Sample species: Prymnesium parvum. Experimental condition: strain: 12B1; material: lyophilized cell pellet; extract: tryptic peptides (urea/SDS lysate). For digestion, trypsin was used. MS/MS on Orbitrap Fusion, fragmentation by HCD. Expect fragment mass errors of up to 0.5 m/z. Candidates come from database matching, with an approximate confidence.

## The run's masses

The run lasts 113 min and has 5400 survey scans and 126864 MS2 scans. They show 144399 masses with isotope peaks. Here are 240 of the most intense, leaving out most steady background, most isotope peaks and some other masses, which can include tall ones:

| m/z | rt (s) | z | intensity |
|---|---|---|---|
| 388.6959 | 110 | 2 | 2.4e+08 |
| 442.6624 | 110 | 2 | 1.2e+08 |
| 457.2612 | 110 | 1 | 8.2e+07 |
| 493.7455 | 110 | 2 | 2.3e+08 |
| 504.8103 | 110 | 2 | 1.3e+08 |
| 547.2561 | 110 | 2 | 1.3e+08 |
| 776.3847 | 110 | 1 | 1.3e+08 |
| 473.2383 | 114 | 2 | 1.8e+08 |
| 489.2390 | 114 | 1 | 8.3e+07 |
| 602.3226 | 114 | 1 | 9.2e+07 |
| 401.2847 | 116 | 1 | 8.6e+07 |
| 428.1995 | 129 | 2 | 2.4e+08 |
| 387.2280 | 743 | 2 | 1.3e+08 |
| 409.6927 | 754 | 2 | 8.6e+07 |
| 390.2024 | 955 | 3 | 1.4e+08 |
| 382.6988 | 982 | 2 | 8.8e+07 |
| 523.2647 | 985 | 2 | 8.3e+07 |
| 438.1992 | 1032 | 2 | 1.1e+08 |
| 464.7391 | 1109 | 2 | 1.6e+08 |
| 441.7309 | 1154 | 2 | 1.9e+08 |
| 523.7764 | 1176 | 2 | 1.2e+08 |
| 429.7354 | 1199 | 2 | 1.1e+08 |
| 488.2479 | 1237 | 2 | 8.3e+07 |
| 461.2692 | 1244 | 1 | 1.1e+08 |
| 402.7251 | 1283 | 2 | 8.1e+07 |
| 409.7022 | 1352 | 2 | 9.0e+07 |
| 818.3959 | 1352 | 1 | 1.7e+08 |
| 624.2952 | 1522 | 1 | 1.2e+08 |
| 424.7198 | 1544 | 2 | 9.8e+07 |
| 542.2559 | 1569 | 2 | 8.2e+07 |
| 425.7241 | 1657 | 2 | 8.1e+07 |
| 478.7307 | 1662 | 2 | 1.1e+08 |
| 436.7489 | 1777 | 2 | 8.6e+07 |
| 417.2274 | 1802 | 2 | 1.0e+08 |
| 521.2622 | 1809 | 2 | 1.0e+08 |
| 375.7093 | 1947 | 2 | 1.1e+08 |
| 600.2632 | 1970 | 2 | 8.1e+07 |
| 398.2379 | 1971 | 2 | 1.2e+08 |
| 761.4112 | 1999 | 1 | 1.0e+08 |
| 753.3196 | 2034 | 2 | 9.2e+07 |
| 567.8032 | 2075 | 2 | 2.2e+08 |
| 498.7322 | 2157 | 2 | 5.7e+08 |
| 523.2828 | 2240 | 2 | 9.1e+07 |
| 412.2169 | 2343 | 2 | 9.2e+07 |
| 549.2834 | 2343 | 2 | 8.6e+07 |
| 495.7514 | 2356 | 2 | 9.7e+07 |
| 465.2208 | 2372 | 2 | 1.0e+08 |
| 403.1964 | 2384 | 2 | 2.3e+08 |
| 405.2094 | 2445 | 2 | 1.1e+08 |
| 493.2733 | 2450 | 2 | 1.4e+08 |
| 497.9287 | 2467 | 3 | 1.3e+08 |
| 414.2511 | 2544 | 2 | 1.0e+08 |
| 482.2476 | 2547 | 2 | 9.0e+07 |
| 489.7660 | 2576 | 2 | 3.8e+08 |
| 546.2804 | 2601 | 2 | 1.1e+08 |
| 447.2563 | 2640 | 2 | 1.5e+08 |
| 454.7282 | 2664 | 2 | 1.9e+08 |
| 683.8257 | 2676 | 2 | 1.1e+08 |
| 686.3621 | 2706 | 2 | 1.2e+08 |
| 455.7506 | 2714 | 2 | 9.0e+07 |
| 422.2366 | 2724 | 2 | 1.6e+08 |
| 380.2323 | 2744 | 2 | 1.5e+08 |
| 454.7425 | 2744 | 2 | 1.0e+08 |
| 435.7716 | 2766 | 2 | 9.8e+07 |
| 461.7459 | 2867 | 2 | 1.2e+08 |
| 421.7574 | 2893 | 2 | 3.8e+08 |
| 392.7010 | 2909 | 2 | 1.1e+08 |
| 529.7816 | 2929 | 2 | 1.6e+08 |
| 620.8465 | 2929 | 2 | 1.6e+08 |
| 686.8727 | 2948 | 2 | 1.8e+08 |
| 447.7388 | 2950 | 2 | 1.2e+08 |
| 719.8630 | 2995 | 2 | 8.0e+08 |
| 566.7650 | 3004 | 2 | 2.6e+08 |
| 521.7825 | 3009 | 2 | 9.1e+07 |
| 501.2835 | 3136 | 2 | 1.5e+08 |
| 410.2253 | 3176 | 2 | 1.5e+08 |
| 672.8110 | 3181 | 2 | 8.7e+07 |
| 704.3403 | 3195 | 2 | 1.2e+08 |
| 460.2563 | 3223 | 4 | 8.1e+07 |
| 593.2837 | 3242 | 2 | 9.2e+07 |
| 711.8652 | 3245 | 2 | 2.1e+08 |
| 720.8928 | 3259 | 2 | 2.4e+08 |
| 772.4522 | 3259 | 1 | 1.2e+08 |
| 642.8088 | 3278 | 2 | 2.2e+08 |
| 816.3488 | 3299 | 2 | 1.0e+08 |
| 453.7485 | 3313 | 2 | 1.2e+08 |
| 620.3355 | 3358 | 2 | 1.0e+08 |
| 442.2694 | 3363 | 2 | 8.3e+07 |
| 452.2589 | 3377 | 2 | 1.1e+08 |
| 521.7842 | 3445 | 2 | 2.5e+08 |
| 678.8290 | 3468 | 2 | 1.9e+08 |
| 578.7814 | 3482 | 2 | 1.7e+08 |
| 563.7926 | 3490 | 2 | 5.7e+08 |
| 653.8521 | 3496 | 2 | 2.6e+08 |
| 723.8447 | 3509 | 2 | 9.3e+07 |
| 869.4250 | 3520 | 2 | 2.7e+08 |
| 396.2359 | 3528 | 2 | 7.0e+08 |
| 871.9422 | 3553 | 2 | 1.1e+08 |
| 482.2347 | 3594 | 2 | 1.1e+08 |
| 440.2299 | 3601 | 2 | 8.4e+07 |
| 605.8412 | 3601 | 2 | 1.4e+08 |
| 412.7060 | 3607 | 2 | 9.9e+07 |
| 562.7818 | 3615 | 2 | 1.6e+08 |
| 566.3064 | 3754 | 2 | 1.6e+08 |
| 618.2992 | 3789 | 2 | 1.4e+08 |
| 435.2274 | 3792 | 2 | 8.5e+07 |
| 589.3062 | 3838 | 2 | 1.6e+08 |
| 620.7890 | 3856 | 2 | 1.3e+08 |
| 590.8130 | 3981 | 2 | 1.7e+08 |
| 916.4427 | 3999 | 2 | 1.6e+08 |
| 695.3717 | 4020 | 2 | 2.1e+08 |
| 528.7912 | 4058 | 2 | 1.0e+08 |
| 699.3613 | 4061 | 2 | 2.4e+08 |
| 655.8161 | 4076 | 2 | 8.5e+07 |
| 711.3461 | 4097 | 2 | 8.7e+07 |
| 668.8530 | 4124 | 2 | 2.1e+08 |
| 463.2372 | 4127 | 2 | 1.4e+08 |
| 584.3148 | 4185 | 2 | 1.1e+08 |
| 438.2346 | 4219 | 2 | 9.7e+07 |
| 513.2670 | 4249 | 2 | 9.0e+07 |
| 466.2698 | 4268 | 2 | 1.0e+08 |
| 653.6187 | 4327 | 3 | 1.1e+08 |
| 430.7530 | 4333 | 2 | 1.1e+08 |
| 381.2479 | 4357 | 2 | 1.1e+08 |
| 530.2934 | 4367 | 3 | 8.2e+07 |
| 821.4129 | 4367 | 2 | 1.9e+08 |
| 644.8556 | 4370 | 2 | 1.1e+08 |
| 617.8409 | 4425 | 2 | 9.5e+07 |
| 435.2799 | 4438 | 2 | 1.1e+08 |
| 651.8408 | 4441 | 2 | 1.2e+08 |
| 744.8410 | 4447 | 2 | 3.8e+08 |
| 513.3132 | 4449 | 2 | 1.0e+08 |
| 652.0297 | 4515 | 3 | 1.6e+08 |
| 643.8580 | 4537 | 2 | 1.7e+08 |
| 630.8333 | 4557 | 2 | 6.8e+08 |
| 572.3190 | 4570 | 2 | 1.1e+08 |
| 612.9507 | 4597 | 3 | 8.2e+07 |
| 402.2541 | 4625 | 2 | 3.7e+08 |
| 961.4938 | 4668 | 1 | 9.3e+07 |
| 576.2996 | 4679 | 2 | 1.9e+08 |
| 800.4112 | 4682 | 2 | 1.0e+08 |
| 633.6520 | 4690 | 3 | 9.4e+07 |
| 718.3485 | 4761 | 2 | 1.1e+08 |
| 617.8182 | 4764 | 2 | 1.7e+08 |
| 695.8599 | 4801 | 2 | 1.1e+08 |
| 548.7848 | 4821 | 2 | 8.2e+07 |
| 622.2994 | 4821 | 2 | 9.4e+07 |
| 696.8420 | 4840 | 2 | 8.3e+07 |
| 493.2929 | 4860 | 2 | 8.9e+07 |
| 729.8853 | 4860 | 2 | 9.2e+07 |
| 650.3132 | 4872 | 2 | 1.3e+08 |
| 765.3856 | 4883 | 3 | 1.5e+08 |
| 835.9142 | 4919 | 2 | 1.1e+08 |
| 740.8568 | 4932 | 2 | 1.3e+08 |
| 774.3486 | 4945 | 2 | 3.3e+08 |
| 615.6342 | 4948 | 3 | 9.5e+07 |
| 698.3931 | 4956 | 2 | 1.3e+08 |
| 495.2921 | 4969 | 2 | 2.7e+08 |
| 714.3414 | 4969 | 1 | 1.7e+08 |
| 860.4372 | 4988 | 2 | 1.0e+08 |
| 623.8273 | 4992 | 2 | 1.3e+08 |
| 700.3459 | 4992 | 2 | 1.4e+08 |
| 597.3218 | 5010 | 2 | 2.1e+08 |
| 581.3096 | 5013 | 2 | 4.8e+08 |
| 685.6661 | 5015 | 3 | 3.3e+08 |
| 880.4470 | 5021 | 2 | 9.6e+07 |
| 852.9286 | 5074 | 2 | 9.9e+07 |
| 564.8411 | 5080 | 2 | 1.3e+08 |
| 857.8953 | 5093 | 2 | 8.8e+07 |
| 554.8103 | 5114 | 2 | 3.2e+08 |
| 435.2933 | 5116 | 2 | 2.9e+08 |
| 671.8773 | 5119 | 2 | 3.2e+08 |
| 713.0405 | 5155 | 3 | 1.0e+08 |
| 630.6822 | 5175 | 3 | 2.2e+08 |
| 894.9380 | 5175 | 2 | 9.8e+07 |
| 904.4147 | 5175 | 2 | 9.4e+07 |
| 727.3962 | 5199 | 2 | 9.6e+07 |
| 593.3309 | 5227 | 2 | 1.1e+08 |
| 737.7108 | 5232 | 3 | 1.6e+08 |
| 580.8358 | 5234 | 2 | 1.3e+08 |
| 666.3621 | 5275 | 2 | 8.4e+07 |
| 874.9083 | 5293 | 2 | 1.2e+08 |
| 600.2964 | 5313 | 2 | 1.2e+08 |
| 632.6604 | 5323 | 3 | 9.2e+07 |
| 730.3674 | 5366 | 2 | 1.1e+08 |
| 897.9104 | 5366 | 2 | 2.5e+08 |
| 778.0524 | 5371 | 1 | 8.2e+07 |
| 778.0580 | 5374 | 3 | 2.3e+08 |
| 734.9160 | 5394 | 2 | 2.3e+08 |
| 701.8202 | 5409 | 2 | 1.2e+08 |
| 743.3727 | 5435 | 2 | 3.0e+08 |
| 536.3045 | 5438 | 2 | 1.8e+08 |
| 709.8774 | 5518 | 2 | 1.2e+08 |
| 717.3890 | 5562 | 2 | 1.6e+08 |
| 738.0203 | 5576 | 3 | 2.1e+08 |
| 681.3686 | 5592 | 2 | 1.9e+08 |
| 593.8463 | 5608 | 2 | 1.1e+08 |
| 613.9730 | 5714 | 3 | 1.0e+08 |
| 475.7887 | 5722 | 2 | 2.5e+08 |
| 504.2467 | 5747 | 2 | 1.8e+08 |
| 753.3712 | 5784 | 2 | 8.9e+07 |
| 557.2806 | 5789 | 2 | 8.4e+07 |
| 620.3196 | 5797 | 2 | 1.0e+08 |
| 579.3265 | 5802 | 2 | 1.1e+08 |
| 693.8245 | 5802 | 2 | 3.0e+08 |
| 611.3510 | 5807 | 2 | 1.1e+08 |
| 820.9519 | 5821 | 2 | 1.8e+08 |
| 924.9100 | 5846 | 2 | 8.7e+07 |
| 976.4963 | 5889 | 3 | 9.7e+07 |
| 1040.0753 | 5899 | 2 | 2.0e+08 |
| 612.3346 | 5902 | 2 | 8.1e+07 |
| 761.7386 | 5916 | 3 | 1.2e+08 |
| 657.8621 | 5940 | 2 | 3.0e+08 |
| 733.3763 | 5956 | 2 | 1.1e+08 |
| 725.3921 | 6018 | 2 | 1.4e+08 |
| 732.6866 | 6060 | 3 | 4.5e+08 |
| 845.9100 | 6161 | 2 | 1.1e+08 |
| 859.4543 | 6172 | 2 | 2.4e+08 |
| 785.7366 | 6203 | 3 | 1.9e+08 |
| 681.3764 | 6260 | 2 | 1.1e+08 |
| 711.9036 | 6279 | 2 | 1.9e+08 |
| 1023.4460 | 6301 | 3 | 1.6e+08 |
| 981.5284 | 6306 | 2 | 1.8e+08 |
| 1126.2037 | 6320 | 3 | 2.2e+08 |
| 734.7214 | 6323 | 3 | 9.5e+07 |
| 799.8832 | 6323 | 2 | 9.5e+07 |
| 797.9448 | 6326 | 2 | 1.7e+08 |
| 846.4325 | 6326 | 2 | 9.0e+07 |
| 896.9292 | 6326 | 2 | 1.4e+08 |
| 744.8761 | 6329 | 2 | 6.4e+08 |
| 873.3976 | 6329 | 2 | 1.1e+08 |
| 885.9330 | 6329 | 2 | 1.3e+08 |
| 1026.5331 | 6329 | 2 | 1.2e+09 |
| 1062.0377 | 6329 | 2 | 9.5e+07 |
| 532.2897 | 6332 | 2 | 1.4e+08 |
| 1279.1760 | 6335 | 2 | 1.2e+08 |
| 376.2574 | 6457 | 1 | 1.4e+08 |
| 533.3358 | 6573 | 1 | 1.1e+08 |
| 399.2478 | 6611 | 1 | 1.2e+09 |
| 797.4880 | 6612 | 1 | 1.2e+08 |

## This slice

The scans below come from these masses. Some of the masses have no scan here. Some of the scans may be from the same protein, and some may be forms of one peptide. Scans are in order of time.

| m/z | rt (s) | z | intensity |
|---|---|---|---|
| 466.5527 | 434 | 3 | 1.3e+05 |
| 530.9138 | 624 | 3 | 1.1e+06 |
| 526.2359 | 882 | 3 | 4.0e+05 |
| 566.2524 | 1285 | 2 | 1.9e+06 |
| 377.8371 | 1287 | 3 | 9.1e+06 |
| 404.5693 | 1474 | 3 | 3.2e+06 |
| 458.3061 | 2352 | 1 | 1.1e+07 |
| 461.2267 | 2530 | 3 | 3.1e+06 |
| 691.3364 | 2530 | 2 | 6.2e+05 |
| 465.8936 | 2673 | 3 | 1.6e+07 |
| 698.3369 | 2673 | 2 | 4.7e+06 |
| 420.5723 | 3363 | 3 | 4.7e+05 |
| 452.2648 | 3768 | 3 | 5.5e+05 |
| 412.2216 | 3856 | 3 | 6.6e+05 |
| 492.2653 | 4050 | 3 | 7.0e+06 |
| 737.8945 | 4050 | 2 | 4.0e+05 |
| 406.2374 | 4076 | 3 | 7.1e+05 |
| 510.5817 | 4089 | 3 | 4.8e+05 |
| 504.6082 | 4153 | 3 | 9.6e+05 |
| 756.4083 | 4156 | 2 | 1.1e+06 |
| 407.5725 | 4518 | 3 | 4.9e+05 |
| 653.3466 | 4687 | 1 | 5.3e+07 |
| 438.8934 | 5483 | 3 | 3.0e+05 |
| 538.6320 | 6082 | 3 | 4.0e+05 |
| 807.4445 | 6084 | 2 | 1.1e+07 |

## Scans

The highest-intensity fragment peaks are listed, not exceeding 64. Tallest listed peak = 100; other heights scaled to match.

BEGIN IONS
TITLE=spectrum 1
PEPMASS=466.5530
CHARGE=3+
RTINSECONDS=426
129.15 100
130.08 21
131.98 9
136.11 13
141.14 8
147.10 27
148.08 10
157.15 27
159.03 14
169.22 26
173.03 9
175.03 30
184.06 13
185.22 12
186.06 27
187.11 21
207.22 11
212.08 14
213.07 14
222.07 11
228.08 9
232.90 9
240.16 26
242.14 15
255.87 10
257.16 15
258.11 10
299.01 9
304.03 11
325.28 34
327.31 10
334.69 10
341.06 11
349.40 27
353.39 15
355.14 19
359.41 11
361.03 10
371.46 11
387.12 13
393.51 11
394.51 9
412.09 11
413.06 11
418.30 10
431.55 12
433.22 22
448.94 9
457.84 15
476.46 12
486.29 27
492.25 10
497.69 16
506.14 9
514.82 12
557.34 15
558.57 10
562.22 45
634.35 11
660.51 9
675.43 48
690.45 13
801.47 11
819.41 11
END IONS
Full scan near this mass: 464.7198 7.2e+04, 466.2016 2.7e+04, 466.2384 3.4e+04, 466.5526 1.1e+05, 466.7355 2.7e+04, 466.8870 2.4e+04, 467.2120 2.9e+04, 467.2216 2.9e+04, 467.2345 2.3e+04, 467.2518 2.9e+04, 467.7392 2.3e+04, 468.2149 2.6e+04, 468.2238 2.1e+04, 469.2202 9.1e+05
Putative peptide: ANALNNNEAHSSR - secure
Fragment annotation: {"486.29": "y4", "557.34": "y5", "457.84": "y8++", "514.82": "y9++", "186.06": "b2", "257.16": "b3", "129.15": "b3++", "157.15": "y1-H2O", "562.22": "y10-H2O++", "240.16": "b3-NH3"}

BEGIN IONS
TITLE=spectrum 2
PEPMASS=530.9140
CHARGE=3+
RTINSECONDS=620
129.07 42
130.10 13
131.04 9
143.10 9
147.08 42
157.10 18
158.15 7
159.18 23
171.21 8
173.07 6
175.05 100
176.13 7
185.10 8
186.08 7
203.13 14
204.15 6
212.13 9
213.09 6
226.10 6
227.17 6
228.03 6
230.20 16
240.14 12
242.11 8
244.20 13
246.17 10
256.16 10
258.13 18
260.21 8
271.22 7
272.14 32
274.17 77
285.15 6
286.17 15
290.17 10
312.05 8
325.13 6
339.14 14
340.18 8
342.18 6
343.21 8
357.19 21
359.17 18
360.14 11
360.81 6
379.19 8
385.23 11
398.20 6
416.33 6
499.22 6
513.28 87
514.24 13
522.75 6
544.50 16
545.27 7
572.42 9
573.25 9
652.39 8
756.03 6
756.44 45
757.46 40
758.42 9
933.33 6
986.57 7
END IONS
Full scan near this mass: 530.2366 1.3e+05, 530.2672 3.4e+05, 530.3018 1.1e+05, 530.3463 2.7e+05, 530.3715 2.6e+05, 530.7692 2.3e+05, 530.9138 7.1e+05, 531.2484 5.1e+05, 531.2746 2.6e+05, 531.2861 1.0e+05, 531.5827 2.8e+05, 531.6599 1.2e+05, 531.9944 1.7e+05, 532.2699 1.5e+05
Putative peptide: SSDSASATQPDGKPSR - probable
Fragment annotation: {"359.17": "y3", "544.50": "y5", "756.44": "y7", "572.42": "y11++", "290.17": "b3", "342.18": "y3-NH3", "272.14": "b3-H2O", "147.08": "a2", "157.10": "y1-H2O or b2-H2O", "175.05": "y1 or b2", "244.20": "y4++ or y2-H2O"}

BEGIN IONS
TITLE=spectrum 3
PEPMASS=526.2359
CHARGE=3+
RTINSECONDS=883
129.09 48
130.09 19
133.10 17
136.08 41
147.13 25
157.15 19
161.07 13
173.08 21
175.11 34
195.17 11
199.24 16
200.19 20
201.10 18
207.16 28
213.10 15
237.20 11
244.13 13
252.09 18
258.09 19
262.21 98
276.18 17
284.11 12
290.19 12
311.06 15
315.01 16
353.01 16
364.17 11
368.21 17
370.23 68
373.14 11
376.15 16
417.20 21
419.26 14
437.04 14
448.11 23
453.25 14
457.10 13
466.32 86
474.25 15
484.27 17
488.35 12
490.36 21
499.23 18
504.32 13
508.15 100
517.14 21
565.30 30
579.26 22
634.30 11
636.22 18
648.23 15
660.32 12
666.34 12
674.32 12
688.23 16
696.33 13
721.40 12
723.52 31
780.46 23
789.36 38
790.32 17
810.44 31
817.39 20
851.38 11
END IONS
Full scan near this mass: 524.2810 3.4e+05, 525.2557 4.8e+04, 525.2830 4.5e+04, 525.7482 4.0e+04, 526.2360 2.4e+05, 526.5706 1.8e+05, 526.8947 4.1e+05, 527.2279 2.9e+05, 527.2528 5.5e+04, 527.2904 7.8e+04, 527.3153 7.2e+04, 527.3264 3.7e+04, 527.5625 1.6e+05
Putative peptide: GGHGGAAASTSSASMAEK - secure
Fragment annotation: {"147.13": "y1", "276.18": "y2", "565.30": "y5", "636.22": "y6", "810.44": "y8", "252.09": "b3", "508.15": "b7", "579.26": "b8", "290.19": "b8++", "666.34": "b9", "129.09": "y1-H2O"}

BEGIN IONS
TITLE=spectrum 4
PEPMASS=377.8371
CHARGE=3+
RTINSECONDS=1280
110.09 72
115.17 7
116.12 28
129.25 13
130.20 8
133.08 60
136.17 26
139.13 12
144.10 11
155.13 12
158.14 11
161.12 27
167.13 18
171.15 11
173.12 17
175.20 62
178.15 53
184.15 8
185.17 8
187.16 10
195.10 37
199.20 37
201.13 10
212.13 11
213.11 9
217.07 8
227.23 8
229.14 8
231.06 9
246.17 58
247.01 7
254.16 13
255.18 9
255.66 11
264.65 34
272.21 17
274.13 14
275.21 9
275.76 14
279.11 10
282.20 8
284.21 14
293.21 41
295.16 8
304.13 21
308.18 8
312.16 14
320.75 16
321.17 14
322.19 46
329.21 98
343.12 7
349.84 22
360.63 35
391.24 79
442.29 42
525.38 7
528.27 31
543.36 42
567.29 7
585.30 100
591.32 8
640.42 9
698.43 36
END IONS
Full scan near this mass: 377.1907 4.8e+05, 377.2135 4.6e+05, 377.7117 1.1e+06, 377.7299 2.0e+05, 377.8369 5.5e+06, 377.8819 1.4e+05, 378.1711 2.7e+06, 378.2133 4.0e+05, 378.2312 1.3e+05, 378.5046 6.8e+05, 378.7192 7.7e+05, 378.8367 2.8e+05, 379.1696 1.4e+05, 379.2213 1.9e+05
Putative peptide: C(+57.02)C(+57.02)LIGHSER - secure
Fragment annotation: {"175.20": "y1", "304.13": "y2", "391.24": "y3", "528.27": "y4", "264.65": "y4++", "585.30": "y5", "293.21": "y5++", "698.43": "y6", "349.84": "y6++", "321.17": "b2", "274.13": "b4++", "158.14": "y1-NH3", "567.29": "y5-H2O", "133.08": "a1", "110.09": "imm(H)"}

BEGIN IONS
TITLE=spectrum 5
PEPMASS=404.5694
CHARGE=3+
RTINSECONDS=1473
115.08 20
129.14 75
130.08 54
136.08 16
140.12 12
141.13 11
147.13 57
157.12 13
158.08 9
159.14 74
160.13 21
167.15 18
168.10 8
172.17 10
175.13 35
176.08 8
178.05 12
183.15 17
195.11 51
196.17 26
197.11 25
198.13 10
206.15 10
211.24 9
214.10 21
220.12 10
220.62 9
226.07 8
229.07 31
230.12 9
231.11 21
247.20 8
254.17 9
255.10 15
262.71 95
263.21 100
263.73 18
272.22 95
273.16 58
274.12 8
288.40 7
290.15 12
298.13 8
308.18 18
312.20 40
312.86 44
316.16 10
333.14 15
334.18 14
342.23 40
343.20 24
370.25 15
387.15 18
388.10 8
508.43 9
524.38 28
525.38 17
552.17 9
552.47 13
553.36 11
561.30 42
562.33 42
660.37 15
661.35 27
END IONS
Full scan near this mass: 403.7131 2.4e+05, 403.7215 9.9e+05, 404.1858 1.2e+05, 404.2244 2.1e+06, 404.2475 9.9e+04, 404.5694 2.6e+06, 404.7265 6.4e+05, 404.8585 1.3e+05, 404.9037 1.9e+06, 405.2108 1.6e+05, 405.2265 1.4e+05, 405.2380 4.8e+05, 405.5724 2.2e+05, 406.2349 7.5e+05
Putative peptide: GRKPIVGGNWK - secure
Fragment annotation: {"147.13": "y1", "333.14": "y2", "561.30": "y5", "660.37": "y6", "387.15": "y7++", "214.10": "b2", "342.23": "b3", "220.12": "b4++", "552.47": "b5", "129.14": "y1-H2O", "159.14": "imm(W)"}

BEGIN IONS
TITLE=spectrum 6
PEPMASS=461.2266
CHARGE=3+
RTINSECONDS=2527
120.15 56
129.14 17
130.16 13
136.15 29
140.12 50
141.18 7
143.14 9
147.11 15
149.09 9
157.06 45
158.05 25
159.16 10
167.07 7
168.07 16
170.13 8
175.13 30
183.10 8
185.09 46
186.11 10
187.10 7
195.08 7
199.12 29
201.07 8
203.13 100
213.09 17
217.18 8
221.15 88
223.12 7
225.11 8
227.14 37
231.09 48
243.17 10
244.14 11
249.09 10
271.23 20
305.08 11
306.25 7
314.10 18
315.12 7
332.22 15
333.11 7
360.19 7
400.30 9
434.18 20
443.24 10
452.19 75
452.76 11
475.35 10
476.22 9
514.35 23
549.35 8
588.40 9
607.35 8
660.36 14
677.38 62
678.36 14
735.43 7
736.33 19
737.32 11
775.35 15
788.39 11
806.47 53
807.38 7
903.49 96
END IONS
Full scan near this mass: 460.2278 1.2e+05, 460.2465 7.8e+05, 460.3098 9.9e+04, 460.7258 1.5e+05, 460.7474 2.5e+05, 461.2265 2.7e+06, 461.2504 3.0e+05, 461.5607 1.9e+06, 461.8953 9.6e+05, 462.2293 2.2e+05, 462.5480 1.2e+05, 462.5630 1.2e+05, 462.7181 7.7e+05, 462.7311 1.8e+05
Putative peptide: TETFPEYNRPK - secure
Fragment annotation: {"147.11": "y1", "244.14": "y2", "400.30": "y3", "514.35": "y4", "677.38": "y5", "806.47": "y6", "903.49": "y7", "452.19": "y7++", "231.09": "b2", "332.22": "b3", "129.14": "y1-H2O", "660.36": "y5-NH3", "788.39": "y6-H2O", "213.09": "b2-H2O", "314.10": "b3-H2O", "203.13": "a2", "120.15": "imm(F)", "136.15": "imm(Y)", "678.36": "y5 isotope", "807.38": "y6 isotope"}

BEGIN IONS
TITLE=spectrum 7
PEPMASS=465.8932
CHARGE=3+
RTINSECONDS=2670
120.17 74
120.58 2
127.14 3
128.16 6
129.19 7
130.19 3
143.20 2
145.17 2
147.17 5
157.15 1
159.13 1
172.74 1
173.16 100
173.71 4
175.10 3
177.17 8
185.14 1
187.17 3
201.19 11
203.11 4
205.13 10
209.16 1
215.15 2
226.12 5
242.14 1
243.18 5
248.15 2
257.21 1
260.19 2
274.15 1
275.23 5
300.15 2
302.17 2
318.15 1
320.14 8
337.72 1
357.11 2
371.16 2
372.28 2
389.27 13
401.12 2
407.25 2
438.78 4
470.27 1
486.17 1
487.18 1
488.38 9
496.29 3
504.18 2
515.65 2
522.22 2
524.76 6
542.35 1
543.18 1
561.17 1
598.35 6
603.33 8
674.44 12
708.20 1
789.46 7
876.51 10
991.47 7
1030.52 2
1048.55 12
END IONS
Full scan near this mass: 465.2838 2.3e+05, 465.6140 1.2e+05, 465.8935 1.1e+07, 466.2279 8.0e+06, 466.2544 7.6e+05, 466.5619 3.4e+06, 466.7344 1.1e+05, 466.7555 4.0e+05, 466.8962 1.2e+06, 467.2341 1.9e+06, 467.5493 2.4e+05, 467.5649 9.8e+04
Putative peptide: SIFGDSDADVNKK - secure
Fragment annotation: {"147.17": "y1", "275.23": "y2", "389.27": "y3", "488.38": "y4", "603.33": "y5", "302.17": "y5++", "674.44": "y6", "789.46": "y7", "876.51": "y8", "438.78": "y8++", "991.47": "y9", "496.29": "y9++", "1048.55": "y10", "524.76": "y10++", "598.35": "y11++", "201.19": "b2", "504.18": "b10++", "129.19": "y1-H2O", "372.28": "y3-NH3", "173.16": "a2", "120.17": "imm(F)"}

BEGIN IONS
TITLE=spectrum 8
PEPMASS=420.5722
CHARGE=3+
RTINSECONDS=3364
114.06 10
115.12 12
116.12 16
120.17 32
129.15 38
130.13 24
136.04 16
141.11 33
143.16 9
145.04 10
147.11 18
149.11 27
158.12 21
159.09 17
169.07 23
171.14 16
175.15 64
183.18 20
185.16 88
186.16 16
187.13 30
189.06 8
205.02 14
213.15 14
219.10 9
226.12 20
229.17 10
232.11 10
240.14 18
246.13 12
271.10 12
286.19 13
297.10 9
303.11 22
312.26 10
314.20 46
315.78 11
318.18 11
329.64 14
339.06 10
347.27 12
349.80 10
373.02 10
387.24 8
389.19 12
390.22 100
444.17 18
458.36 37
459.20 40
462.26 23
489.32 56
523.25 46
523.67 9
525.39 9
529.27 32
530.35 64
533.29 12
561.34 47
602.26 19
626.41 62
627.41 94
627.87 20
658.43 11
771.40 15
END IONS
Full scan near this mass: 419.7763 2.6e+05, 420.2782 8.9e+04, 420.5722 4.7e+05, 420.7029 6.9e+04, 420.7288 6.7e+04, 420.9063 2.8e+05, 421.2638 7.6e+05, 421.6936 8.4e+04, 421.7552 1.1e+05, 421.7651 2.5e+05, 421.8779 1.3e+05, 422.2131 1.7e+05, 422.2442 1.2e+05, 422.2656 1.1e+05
Putative peptide: ADKFVPLVSGAR - secure
Fragment annotation: {"175.15": "y1", "246.13": "y2", "303.11": "y3", "390.22": "y4", "489.32": "y5", "187.13": "b2", "462.26": "b4", "561.34": "b5", "658.43": "b6", "329.64": "b6++", "771.40": "b7", "229.17": "y2-NH3", "286.19": "y3-NH3", "169.07": "b2-H2O", "158.12": "y1-NH3 or b3++", "120.17": "imm(F)"}

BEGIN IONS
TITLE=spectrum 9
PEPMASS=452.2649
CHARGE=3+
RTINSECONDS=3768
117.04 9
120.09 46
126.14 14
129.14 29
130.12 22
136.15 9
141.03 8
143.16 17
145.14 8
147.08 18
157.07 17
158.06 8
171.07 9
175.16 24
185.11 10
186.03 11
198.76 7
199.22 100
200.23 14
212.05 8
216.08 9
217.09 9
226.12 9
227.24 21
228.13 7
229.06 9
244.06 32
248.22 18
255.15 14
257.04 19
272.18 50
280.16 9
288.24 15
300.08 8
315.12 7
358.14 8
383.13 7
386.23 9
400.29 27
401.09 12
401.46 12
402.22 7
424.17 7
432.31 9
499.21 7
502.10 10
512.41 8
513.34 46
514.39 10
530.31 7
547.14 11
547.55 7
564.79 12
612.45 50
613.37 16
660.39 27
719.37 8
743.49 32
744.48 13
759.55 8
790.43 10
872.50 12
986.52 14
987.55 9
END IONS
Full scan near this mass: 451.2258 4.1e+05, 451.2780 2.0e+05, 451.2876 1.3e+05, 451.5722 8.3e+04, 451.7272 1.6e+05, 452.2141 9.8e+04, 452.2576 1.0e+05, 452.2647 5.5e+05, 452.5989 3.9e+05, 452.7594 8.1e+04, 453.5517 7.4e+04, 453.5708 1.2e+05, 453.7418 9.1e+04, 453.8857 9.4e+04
Putative peptide: LIAANEMVLKPR - secure
Fragment annotation: {"175.16": "y1", "272.18": "y2", "400.29": "y3", "513.34": "y4", "612.45": "y5", "743.49": "y6", "872.50": "y7", "986.52": "y8", "564.79": "y10++", "227.24": "b2", "255.15": "y2-NH3", "280.16": "b3-H2O", "199.22": "a2", "514.39": "y4 isotope", "613.37": "y5 isotope", "744.48": "y6 isotope", "987.55": "y8 isotope"}

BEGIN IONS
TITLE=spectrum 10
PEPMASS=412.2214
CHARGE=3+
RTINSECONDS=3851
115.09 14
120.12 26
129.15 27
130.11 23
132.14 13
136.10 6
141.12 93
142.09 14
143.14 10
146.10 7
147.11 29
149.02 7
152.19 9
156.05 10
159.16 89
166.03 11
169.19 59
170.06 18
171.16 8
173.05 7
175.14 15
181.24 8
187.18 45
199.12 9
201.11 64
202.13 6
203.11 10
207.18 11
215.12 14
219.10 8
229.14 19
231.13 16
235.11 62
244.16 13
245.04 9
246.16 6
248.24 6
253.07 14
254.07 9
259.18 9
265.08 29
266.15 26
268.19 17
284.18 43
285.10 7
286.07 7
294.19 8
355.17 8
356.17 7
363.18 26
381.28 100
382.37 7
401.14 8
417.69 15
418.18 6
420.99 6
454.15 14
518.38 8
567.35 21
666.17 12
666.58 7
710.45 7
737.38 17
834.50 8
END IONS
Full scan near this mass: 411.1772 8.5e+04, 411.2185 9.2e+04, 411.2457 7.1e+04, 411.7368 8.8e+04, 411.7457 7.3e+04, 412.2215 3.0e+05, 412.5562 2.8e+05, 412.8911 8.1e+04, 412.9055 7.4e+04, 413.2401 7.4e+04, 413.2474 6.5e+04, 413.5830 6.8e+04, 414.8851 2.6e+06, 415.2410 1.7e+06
Putative peptide: ADLTPAVWPHK - secure
Fragment annotation: {"147.11": "y1", "284.18": "y2", "381.28": "y3", "567.35": "y4", "737.38": "y6", "834.50": "y7", "417.69": "y7++", "187.18": "b2", "401.14": "b4", "201.11": "b4++", "129.15": "y1-H2O", "159.16": "imm(W)", "382.37": "y3 isotope"}

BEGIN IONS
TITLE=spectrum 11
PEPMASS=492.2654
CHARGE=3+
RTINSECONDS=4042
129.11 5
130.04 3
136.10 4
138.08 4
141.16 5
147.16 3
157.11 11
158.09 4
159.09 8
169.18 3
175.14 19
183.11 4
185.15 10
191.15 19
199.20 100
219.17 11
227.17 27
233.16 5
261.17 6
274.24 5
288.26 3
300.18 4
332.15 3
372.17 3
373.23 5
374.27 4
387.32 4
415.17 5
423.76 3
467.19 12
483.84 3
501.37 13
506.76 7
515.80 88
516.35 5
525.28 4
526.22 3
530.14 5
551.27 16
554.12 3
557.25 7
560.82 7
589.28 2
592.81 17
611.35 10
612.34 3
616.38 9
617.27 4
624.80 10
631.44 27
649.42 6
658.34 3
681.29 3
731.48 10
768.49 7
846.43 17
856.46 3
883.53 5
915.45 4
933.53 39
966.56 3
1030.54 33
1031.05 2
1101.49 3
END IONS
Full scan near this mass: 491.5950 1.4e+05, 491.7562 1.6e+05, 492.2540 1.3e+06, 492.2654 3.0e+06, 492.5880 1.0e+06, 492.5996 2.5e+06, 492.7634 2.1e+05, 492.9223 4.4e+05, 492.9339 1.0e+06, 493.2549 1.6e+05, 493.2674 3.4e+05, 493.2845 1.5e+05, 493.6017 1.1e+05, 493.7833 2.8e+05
Putative peptide: LIFAPSDDDKVVR - secure
Fragment annotation: {"175.14": "y1", "274.24": "y2", "373.23": "y3", "501.37": "y4", "616.38": "y5", "731.48": "y6", "846.43": "y7", "423.76": "y7++", "933.53": "y8", "467.19": "y8++", "1030.54": "y9", "515.80": "y9++", "1101.49": "y10", "551.27": "y10++", "624.80": "y11++", "681.29": "y12++", "227.17": "b2", "157.11": "y1-H2O", "915.45": "y8-H2O", "611.35": "b6-H2O", "199.20": "a2", "612.34": "b6-H2O isotope", "617.27": "y5 isotope"}

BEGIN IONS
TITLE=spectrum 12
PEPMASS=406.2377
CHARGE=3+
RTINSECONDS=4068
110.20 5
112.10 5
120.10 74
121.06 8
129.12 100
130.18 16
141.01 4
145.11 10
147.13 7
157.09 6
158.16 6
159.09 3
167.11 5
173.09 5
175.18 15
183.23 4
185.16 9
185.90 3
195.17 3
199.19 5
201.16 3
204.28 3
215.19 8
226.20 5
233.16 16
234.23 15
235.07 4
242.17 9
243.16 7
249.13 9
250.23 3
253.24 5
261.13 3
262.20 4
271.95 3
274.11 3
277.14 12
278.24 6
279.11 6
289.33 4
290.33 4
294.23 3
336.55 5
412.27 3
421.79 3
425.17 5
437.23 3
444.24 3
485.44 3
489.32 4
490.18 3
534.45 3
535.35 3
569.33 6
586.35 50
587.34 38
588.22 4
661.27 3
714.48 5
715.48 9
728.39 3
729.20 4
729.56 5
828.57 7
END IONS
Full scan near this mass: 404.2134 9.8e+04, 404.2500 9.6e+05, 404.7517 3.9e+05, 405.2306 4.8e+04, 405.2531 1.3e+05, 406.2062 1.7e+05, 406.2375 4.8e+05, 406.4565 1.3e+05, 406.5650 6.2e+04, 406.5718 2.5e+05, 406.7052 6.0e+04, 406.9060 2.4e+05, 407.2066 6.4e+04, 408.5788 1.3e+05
Putative peptide: LFELKPSLNR - probable; FELRGEPKLK - outside chance
Fragment annotation under the best match: {"175.18": "y1", "145.11": "y2++", "489.32": "y4", "586.35": "y5", "714.48": "y6", "261.13": "b2", "728.39": "b6", "233.16": "a2", "120.10": "imm(F)"}

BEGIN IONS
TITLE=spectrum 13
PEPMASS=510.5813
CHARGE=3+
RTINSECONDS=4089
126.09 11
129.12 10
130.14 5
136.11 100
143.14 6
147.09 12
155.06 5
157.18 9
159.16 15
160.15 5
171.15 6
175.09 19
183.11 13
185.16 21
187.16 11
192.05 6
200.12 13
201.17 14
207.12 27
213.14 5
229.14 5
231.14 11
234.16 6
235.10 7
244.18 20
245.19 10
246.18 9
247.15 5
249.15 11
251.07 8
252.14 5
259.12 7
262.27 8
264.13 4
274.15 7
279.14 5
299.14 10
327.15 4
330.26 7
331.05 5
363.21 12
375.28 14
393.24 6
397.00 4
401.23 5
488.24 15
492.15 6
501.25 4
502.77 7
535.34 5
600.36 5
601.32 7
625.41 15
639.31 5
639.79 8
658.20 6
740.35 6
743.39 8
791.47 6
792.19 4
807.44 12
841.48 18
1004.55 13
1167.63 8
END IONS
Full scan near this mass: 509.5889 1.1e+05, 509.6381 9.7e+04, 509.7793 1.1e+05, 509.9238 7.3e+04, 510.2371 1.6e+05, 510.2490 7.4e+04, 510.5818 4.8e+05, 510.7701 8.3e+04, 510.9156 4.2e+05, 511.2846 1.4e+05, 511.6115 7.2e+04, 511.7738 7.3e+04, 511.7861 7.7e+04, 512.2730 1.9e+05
Putative peptide: YAQYYTDHLLSR - secure
Fragment annotation: {"175.09": "y1", "262.27": "y2", "375.28": "y3", "488.24": "y4", "625.41": "y5", "740.35": "y6", "841.48": "y7", "1004.55": "y8", "502.77": "y8++", "1167.63": "y9", "235.10": "b2", "363.21": "b3", "157.18": "y1-H2O", "244.18": "y2-H2O", "639.31": "y10-H2O++", "207.12": "a2", "136.11": "imm(Y)"}

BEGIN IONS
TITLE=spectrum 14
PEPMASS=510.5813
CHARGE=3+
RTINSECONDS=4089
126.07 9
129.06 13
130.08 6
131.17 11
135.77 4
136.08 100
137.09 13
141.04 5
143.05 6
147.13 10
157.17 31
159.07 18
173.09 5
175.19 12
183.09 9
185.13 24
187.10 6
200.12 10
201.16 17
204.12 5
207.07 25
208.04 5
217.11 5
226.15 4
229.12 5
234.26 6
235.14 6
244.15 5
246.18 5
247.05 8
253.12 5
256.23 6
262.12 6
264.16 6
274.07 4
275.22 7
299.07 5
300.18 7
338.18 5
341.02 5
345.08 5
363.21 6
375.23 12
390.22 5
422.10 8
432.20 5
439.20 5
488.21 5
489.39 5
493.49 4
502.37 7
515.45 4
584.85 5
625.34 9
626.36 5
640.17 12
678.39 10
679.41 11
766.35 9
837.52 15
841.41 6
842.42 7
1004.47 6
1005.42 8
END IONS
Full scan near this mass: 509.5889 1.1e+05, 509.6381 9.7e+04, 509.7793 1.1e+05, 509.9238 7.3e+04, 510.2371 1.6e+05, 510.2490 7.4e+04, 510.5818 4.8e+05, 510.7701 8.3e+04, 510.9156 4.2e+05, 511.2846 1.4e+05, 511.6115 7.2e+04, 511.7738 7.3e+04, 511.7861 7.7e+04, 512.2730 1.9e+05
The same precursor as scan 13 and at about the same time. Recurring here: that scan's b3, y1, y2, y3, y4, y5, y7 and y8.
Putative peptide: YAQYYTDHLLSR - secure
Fragment annotation: {"175.19": "y1", "262.12": "y2", "375.23": "y3", "488.21": "y4", "625.34": "y5", "841.41": "y7", "1004.47": "y8", "235.14": "b2", "363.21": "b3", "678.39": "b11++", "157.17": "y1-H2O", "244.15": "y2-H2O", "217.11": "b2-H2O", "207.07": "a2", "136.08": "imm(Y)", "626.36": "y5 isotope"}

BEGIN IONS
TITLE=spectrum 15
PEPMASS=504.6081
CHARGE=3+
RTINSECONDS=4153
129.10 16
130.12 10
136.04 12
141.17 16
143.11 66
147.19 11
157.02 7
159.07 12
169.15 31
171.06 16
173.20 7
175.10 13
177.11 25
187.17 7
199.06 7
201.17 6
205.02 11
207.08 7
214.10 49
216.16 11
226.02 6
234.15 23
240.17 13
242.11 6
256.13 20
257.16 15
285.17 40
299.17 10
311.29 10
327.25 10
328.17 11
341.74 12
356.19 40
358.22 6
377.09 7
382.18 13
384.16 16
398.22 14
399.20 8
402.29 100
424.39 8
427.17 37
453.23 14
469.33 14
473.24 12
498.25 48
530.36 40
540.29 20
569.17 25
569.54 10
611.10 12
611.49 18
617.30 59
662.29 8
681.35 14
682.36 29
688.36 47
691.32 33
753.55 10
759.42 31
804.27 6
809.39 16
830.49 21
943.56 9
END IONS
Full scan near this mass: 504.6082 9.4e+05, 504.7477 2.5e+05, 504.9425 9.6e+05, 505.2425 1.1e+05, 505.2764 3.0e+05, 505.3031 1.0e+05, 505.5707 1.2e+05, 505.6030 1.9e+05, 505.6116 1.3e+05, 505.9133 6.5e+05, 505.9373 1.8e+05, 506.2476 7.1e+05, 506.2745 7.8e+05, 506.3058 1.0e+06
Putative peptide: AAAAAAAALAAASGAPASK - secure
Fragment annotation: {"147.19": "y1", "234.15": "y2", "402.29": "y4", "473.24": "y5", "530.36": "y6", "617.30": "y7", "688.36": "y8", "759.42": "y9", "830.49": "y10", "943.56": "y11", "143.11": "b2", "214.10": "b3", "285.17": "b4", "356.19": "b5", "427.17": "b6", "498.25": "b7", "682.36": "b9", "341.74": "b9++", "753.55": "b10", "377.09": "b10++", "129.10": "y1-H2O", "216.16": "y2-H2O", "328.17": "a5"}

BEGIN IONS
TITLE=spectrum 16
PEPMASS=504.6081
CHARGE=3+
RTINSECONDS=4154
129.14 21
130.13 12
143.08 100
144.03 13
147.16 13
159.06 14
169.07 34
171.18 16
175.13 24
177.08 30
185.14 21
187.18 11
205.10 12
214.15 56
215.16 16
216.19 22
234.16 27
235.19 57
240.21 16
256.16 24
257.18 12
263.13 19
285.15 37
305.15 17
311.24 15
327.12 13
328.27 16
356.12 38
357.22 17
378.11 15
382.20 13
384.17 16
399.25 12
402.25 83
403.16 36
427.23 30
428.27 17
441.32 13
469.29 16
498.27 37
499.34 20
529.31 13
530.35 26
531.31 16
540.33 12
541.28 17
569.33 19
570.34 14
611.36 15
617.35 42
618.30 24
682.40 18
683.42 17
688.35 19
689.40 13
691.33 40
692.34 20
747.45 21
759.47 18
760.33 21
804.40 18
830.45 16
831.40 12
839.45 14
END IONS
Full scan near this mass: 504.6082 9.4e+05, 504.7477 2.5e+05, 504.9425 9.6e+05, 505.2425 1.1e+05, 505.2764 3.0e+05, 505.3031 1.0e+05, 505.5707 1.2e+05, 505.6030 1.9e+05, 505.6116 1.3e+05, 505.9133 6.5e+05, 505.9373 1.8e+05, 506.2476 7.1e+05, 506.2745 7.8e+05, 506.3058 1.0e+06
Same precursor as scan 15 and at about the same time. Shared peaks include scan 15's y1, y2, y4, y6, y7, y8, y9 and y10.
Putative peptide: AAAAAAAALAAASGAPASK - secure
Fragment annotation: {"147.16": "y1", "234.16": "y2", "305.15": "y3", "402.25": "y4", "530.35": "y6", "617.35": "y7", "688.35": "y8", "759.47": "y9", "830.45": "y10", "143.08": "b2", "214.15": "b3", "285.15": "b4", "356.12": "b5", "427.23": "b6", "498.27": "b7", "569.33": "b8", "682.40": "b9", "129.14": "y1-H2O", "399.25": "a6", "541.28": "a8"}

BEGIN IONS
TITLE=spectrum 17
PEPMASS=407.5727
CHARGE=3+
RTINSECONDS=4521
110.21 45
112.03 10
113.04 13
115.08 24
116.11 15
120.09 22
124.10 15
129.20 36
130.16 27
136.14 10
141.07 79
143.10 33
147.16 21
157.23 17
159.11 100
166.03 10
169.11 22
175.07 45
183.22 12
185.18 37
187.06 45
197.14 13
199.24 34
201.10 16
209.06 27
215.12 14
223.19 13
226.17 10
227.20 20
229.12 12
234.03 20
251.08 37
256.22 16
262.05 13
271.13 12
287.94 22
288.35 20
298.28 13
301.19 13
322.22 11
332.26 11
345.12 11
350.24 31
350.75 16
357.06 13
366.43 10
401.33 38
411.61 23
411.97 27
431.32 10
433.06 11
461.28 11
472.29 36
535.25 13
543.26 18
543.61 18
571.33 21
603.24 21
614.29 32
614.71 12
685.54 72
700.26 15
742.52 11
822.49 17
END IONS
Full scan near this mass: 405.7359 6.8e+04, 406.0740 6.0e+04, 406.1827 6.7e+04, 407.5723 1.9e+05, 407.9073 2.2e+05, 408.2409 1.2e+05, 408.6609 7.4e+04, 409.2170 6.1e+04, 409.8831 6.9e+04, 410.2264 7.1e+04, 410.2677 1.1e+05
Putative peptide: GEVLHAAAALLR - secure
Fragment annotation: {"175.07": "y1", "288.35": "y2", "401.33": "y3", "472.29": "y4", "543.26": "y5", "614.29": "y6", "685.54": "y7", "822.49": "y8", "411.97": "y8++", "187.06": "b2", "271.13": "y2-NH3", "169.11": "b2-H2O", "159.11": "a2", "110.21": "imm(H)"}

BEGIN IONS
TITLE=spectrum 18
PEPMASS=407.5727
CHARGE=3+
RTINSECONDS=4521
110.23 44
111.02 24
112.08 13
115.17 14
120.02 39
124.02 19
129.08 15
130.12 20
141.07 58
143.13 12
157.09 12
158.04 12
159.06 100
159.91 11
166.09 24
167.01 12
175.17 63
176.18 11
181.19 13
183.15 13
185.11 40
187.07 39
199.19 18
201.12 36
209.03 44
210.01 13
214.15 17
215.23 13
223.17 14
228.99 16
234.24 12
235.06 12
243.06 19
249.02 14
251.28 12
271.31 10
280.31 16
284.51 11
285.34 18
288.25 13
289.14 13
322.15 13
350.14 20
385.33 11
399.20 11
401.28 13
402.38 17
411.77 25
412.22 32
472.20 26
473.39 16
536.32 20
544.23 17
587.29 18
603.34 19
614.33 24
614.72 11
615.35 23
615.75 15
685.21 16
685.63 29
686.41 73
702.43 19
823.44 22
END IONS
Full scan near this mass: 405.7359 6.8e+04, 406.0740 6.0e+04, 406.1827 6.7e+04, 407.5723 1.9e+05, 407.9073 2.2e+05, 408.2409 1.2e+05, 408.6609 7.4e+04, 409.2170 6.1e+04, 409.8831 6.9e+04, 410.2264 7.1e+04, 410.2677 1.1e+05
The same precursor as scan 17 and at about the same time. Shared peaks include that scan's b2, y1, y2, y3, y4, y6, y7 and y8++.
Putative peptide: GEVLHAAAALLR - secure
Fragment annotation: {"175.17": "y1", "288.25": "y2", "401.28": "y3", "201.12": "y3++", "472.20": "y4", "614.33": "y6", "685.63": "y7", "412.22": "y8++", "187.07": "b2", "399.20": "b4", "536.32": "b5", "157.09": "y1-H2O", "159.06": "a2", "110.23": "imm(H)"}

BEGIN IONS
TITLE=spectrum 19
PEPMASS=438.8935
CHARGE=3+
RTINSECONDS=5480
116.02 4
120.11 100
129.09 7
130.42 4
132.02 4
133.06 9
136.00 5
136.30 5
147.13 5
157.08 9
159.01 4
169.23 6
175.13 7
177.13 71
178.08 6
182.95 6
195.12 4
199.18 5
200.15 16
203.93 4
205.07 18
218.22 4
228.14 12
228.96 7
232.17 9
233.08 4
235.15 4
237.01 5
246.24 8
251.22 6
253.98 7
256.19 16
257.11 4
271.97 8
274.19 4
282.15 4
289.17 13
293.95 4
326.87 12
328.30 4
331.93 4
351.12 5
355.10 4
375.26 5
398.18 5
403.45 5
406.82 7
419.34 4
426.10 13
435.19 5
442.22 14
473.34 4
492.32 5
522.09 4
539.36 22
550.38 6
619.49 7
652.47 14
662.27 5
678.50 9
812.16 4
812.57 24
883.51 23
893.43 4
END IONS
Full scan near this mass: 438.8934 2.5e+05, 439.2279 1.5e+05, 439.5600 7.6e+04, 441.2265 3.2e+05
Putative peptide: GFNLAC(+57.02)LLHNR - secure
Fragment annotation: {"175.13": "y1", "289.17": "y2", "426.10": "y3", "539.36": "y4", "652.47": "y5", "326.87": "y5++", "812.57": "y6", "406.82": "y6++", "883.51": "y7", "442.22": "y7++", "205.07": "b2", "157.08": "y1-H2O", "177.13": "a2", "120.11": "imm(F)"}

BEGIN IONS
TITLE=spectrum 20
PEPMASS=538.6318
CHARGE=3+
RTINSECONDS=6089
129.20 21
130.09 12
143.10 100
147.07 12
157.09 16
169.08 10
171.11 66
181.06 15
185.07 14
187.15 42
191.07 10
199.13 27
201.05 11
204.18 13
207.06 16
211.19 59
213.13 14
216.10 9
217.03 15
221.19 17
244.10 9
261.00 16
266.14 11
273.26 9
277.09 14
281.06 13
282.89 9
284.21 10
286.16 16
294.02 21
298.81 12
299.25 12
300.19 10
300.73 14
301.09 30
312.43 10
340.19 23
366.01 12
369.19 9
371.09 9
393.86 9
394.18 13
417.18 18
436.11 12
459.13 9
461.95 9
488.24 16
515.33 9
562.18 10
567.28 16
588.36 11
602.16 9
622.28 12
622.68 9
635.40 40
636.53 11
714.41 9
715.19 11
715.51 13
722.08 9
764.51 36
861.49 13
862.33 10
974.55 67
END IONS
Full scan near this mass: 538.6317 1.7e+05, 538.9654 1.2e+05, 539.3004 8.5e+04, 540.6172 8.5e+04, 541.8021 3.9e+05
Putative peptide: GLASPTLPLEFVQNK - secure
Fragment annotation: {"147.07": "y1", "635.40": "y5", "764.51": "y6", "974.55": "y8", "171.11": "b2", "369.19": "b8++", "244.10": "y2-NH3", "143.10": "a2", "488.24": "y4 or y8++", "636.53": "y5 isotope"}

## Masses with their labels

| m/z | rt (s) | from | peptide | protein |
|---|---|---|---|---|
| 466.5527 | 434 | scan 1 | ANALNNNEAHSSR | Uncharacterized protein (A0AB34INW5) |
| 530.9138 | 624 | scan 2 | SSDSASATQPDGKPSR | Uncharacterized protein (A0AB34JW72) |
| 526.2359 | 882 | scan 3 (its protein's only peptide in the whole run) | GGHGGAAASTSSASMAEK | Synaptosomal-associated protein 47 (A0AB34J4R5) (rests on one peptide) |
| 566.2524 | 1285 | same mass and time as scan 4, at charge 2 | C(+57.02)C(+57.02)LIGHSER | Triosephosphate isomerase (A0AB34JWJ5) |
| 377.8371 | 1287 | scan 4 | C(+57.02)C(+57.02)LIGHSER | Triosephosphate isomerase (A0AB34JWJ5) |
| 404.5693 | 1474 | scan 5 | GRKPIVGGNWK | Triosephosphate isomerase (A0AB34JWJ5) |
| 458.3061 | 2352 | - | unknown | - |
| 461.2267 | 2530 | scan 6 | TETFPEYNRPK | Galactose oxidase-like Early set domain-containing protein (A0AB34IB56) |
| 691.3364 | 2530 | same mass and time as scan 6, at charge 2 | TETFPEYNRPK | Galactose oxidase-like Early set domain-containing protein (A0AB34IB56) |
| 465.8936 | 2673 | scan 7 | SIFGDSDADVNKK | Triosephosphate isomerase (A0AB34J5P9) |
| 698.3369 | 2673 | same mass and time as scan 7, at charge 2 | SIFGDSDADVNKK | Triosephosphate isomerase (A0AB34J5P9) |
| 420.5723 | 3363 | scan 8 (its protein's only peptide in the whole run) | ADKFVPLVSGAR | Transmembrane protein (A0AB34IV65) (rests on one peptide) |
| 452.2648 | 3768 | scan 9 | LIAANEMVLKPR | MIR domain-containing protein (A0AB34IY65) |
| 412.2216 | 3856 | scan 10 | ADLTPAVWPHK | UTP--glucose-1-phosphate uridylyltransferase (A0AB34IXM8) |
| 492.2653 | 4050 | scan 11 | LIFAPSDDDKVVR | CobW C-terminal domain-containing protein (A0AB34KC63) |
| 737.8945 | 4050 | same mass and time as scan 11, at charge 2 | LIFAPSDDDKVVR | CobW C-terminal domain-containing protein (A0AB34KC63) |
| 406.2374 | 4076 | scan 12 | LFELKPSLNR | Protein kinase domain-containing protein (A0AB34JP28) |
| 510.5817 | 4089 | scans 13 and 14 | YAQYYTDHLLSR | Uncharacterized protein (A0AB34JW72) |
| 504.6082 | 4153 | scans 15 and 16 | AAAAAAAALAAASGAPASK | Small EDRK-rich factor-like N-terminal domain-containing protein (A0AB34IRZ4) |
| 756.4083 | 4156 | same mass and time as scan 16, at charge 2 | AAAAAAAALAAASGAPASK | Small EDRK-rich factor-like N-terminal domain-containing protein (A0AB34IRZ4) |
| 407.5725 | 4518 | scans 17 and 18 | GEVLHAAAALLR | Aldehyde dehydrogenase domain-containing protein (A0AB34JST0) |
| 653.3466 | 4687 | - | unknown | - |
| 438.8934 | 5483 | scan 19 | GFNLAC(+57.02)LLHNR | Peptidase A1 domain-containing protein (A0AB34K7M6) |
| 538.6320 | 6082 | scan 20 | GLASPTLPLEFVQNK | UTP--glucose-1-phosphate uridylyltransferase (A0AB34IXM8) |
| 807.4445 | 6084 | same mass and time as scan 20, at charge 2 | GLASPTLPLEFVQNK | UTP--glucose-1-phosphate uridylyltransferase (A0AB34IXM8) |

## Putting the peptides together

- Scans 2, 13 and 14: 2 peptides of Uncharacterized protein (AB1Y20_016079, A0AB34JW72). These scans cover residues 20-31 and 59-74 of its 314 residues.
- Scans 4 and 5: 2 peptides of Triosephosphate isomerase (AB1Y20_020169, A0AB34JWJ5). These scans cover residues 2-12 and 91-99 of its 262 residues.
- Scans 10 and 20: 2 peptides of UTP--glucose-1-phosphate uridylyltransferase (AB1Y20_007697, A0AB34IXM8). These scans cover residues 161-175 and 182-192 of its 484 residues.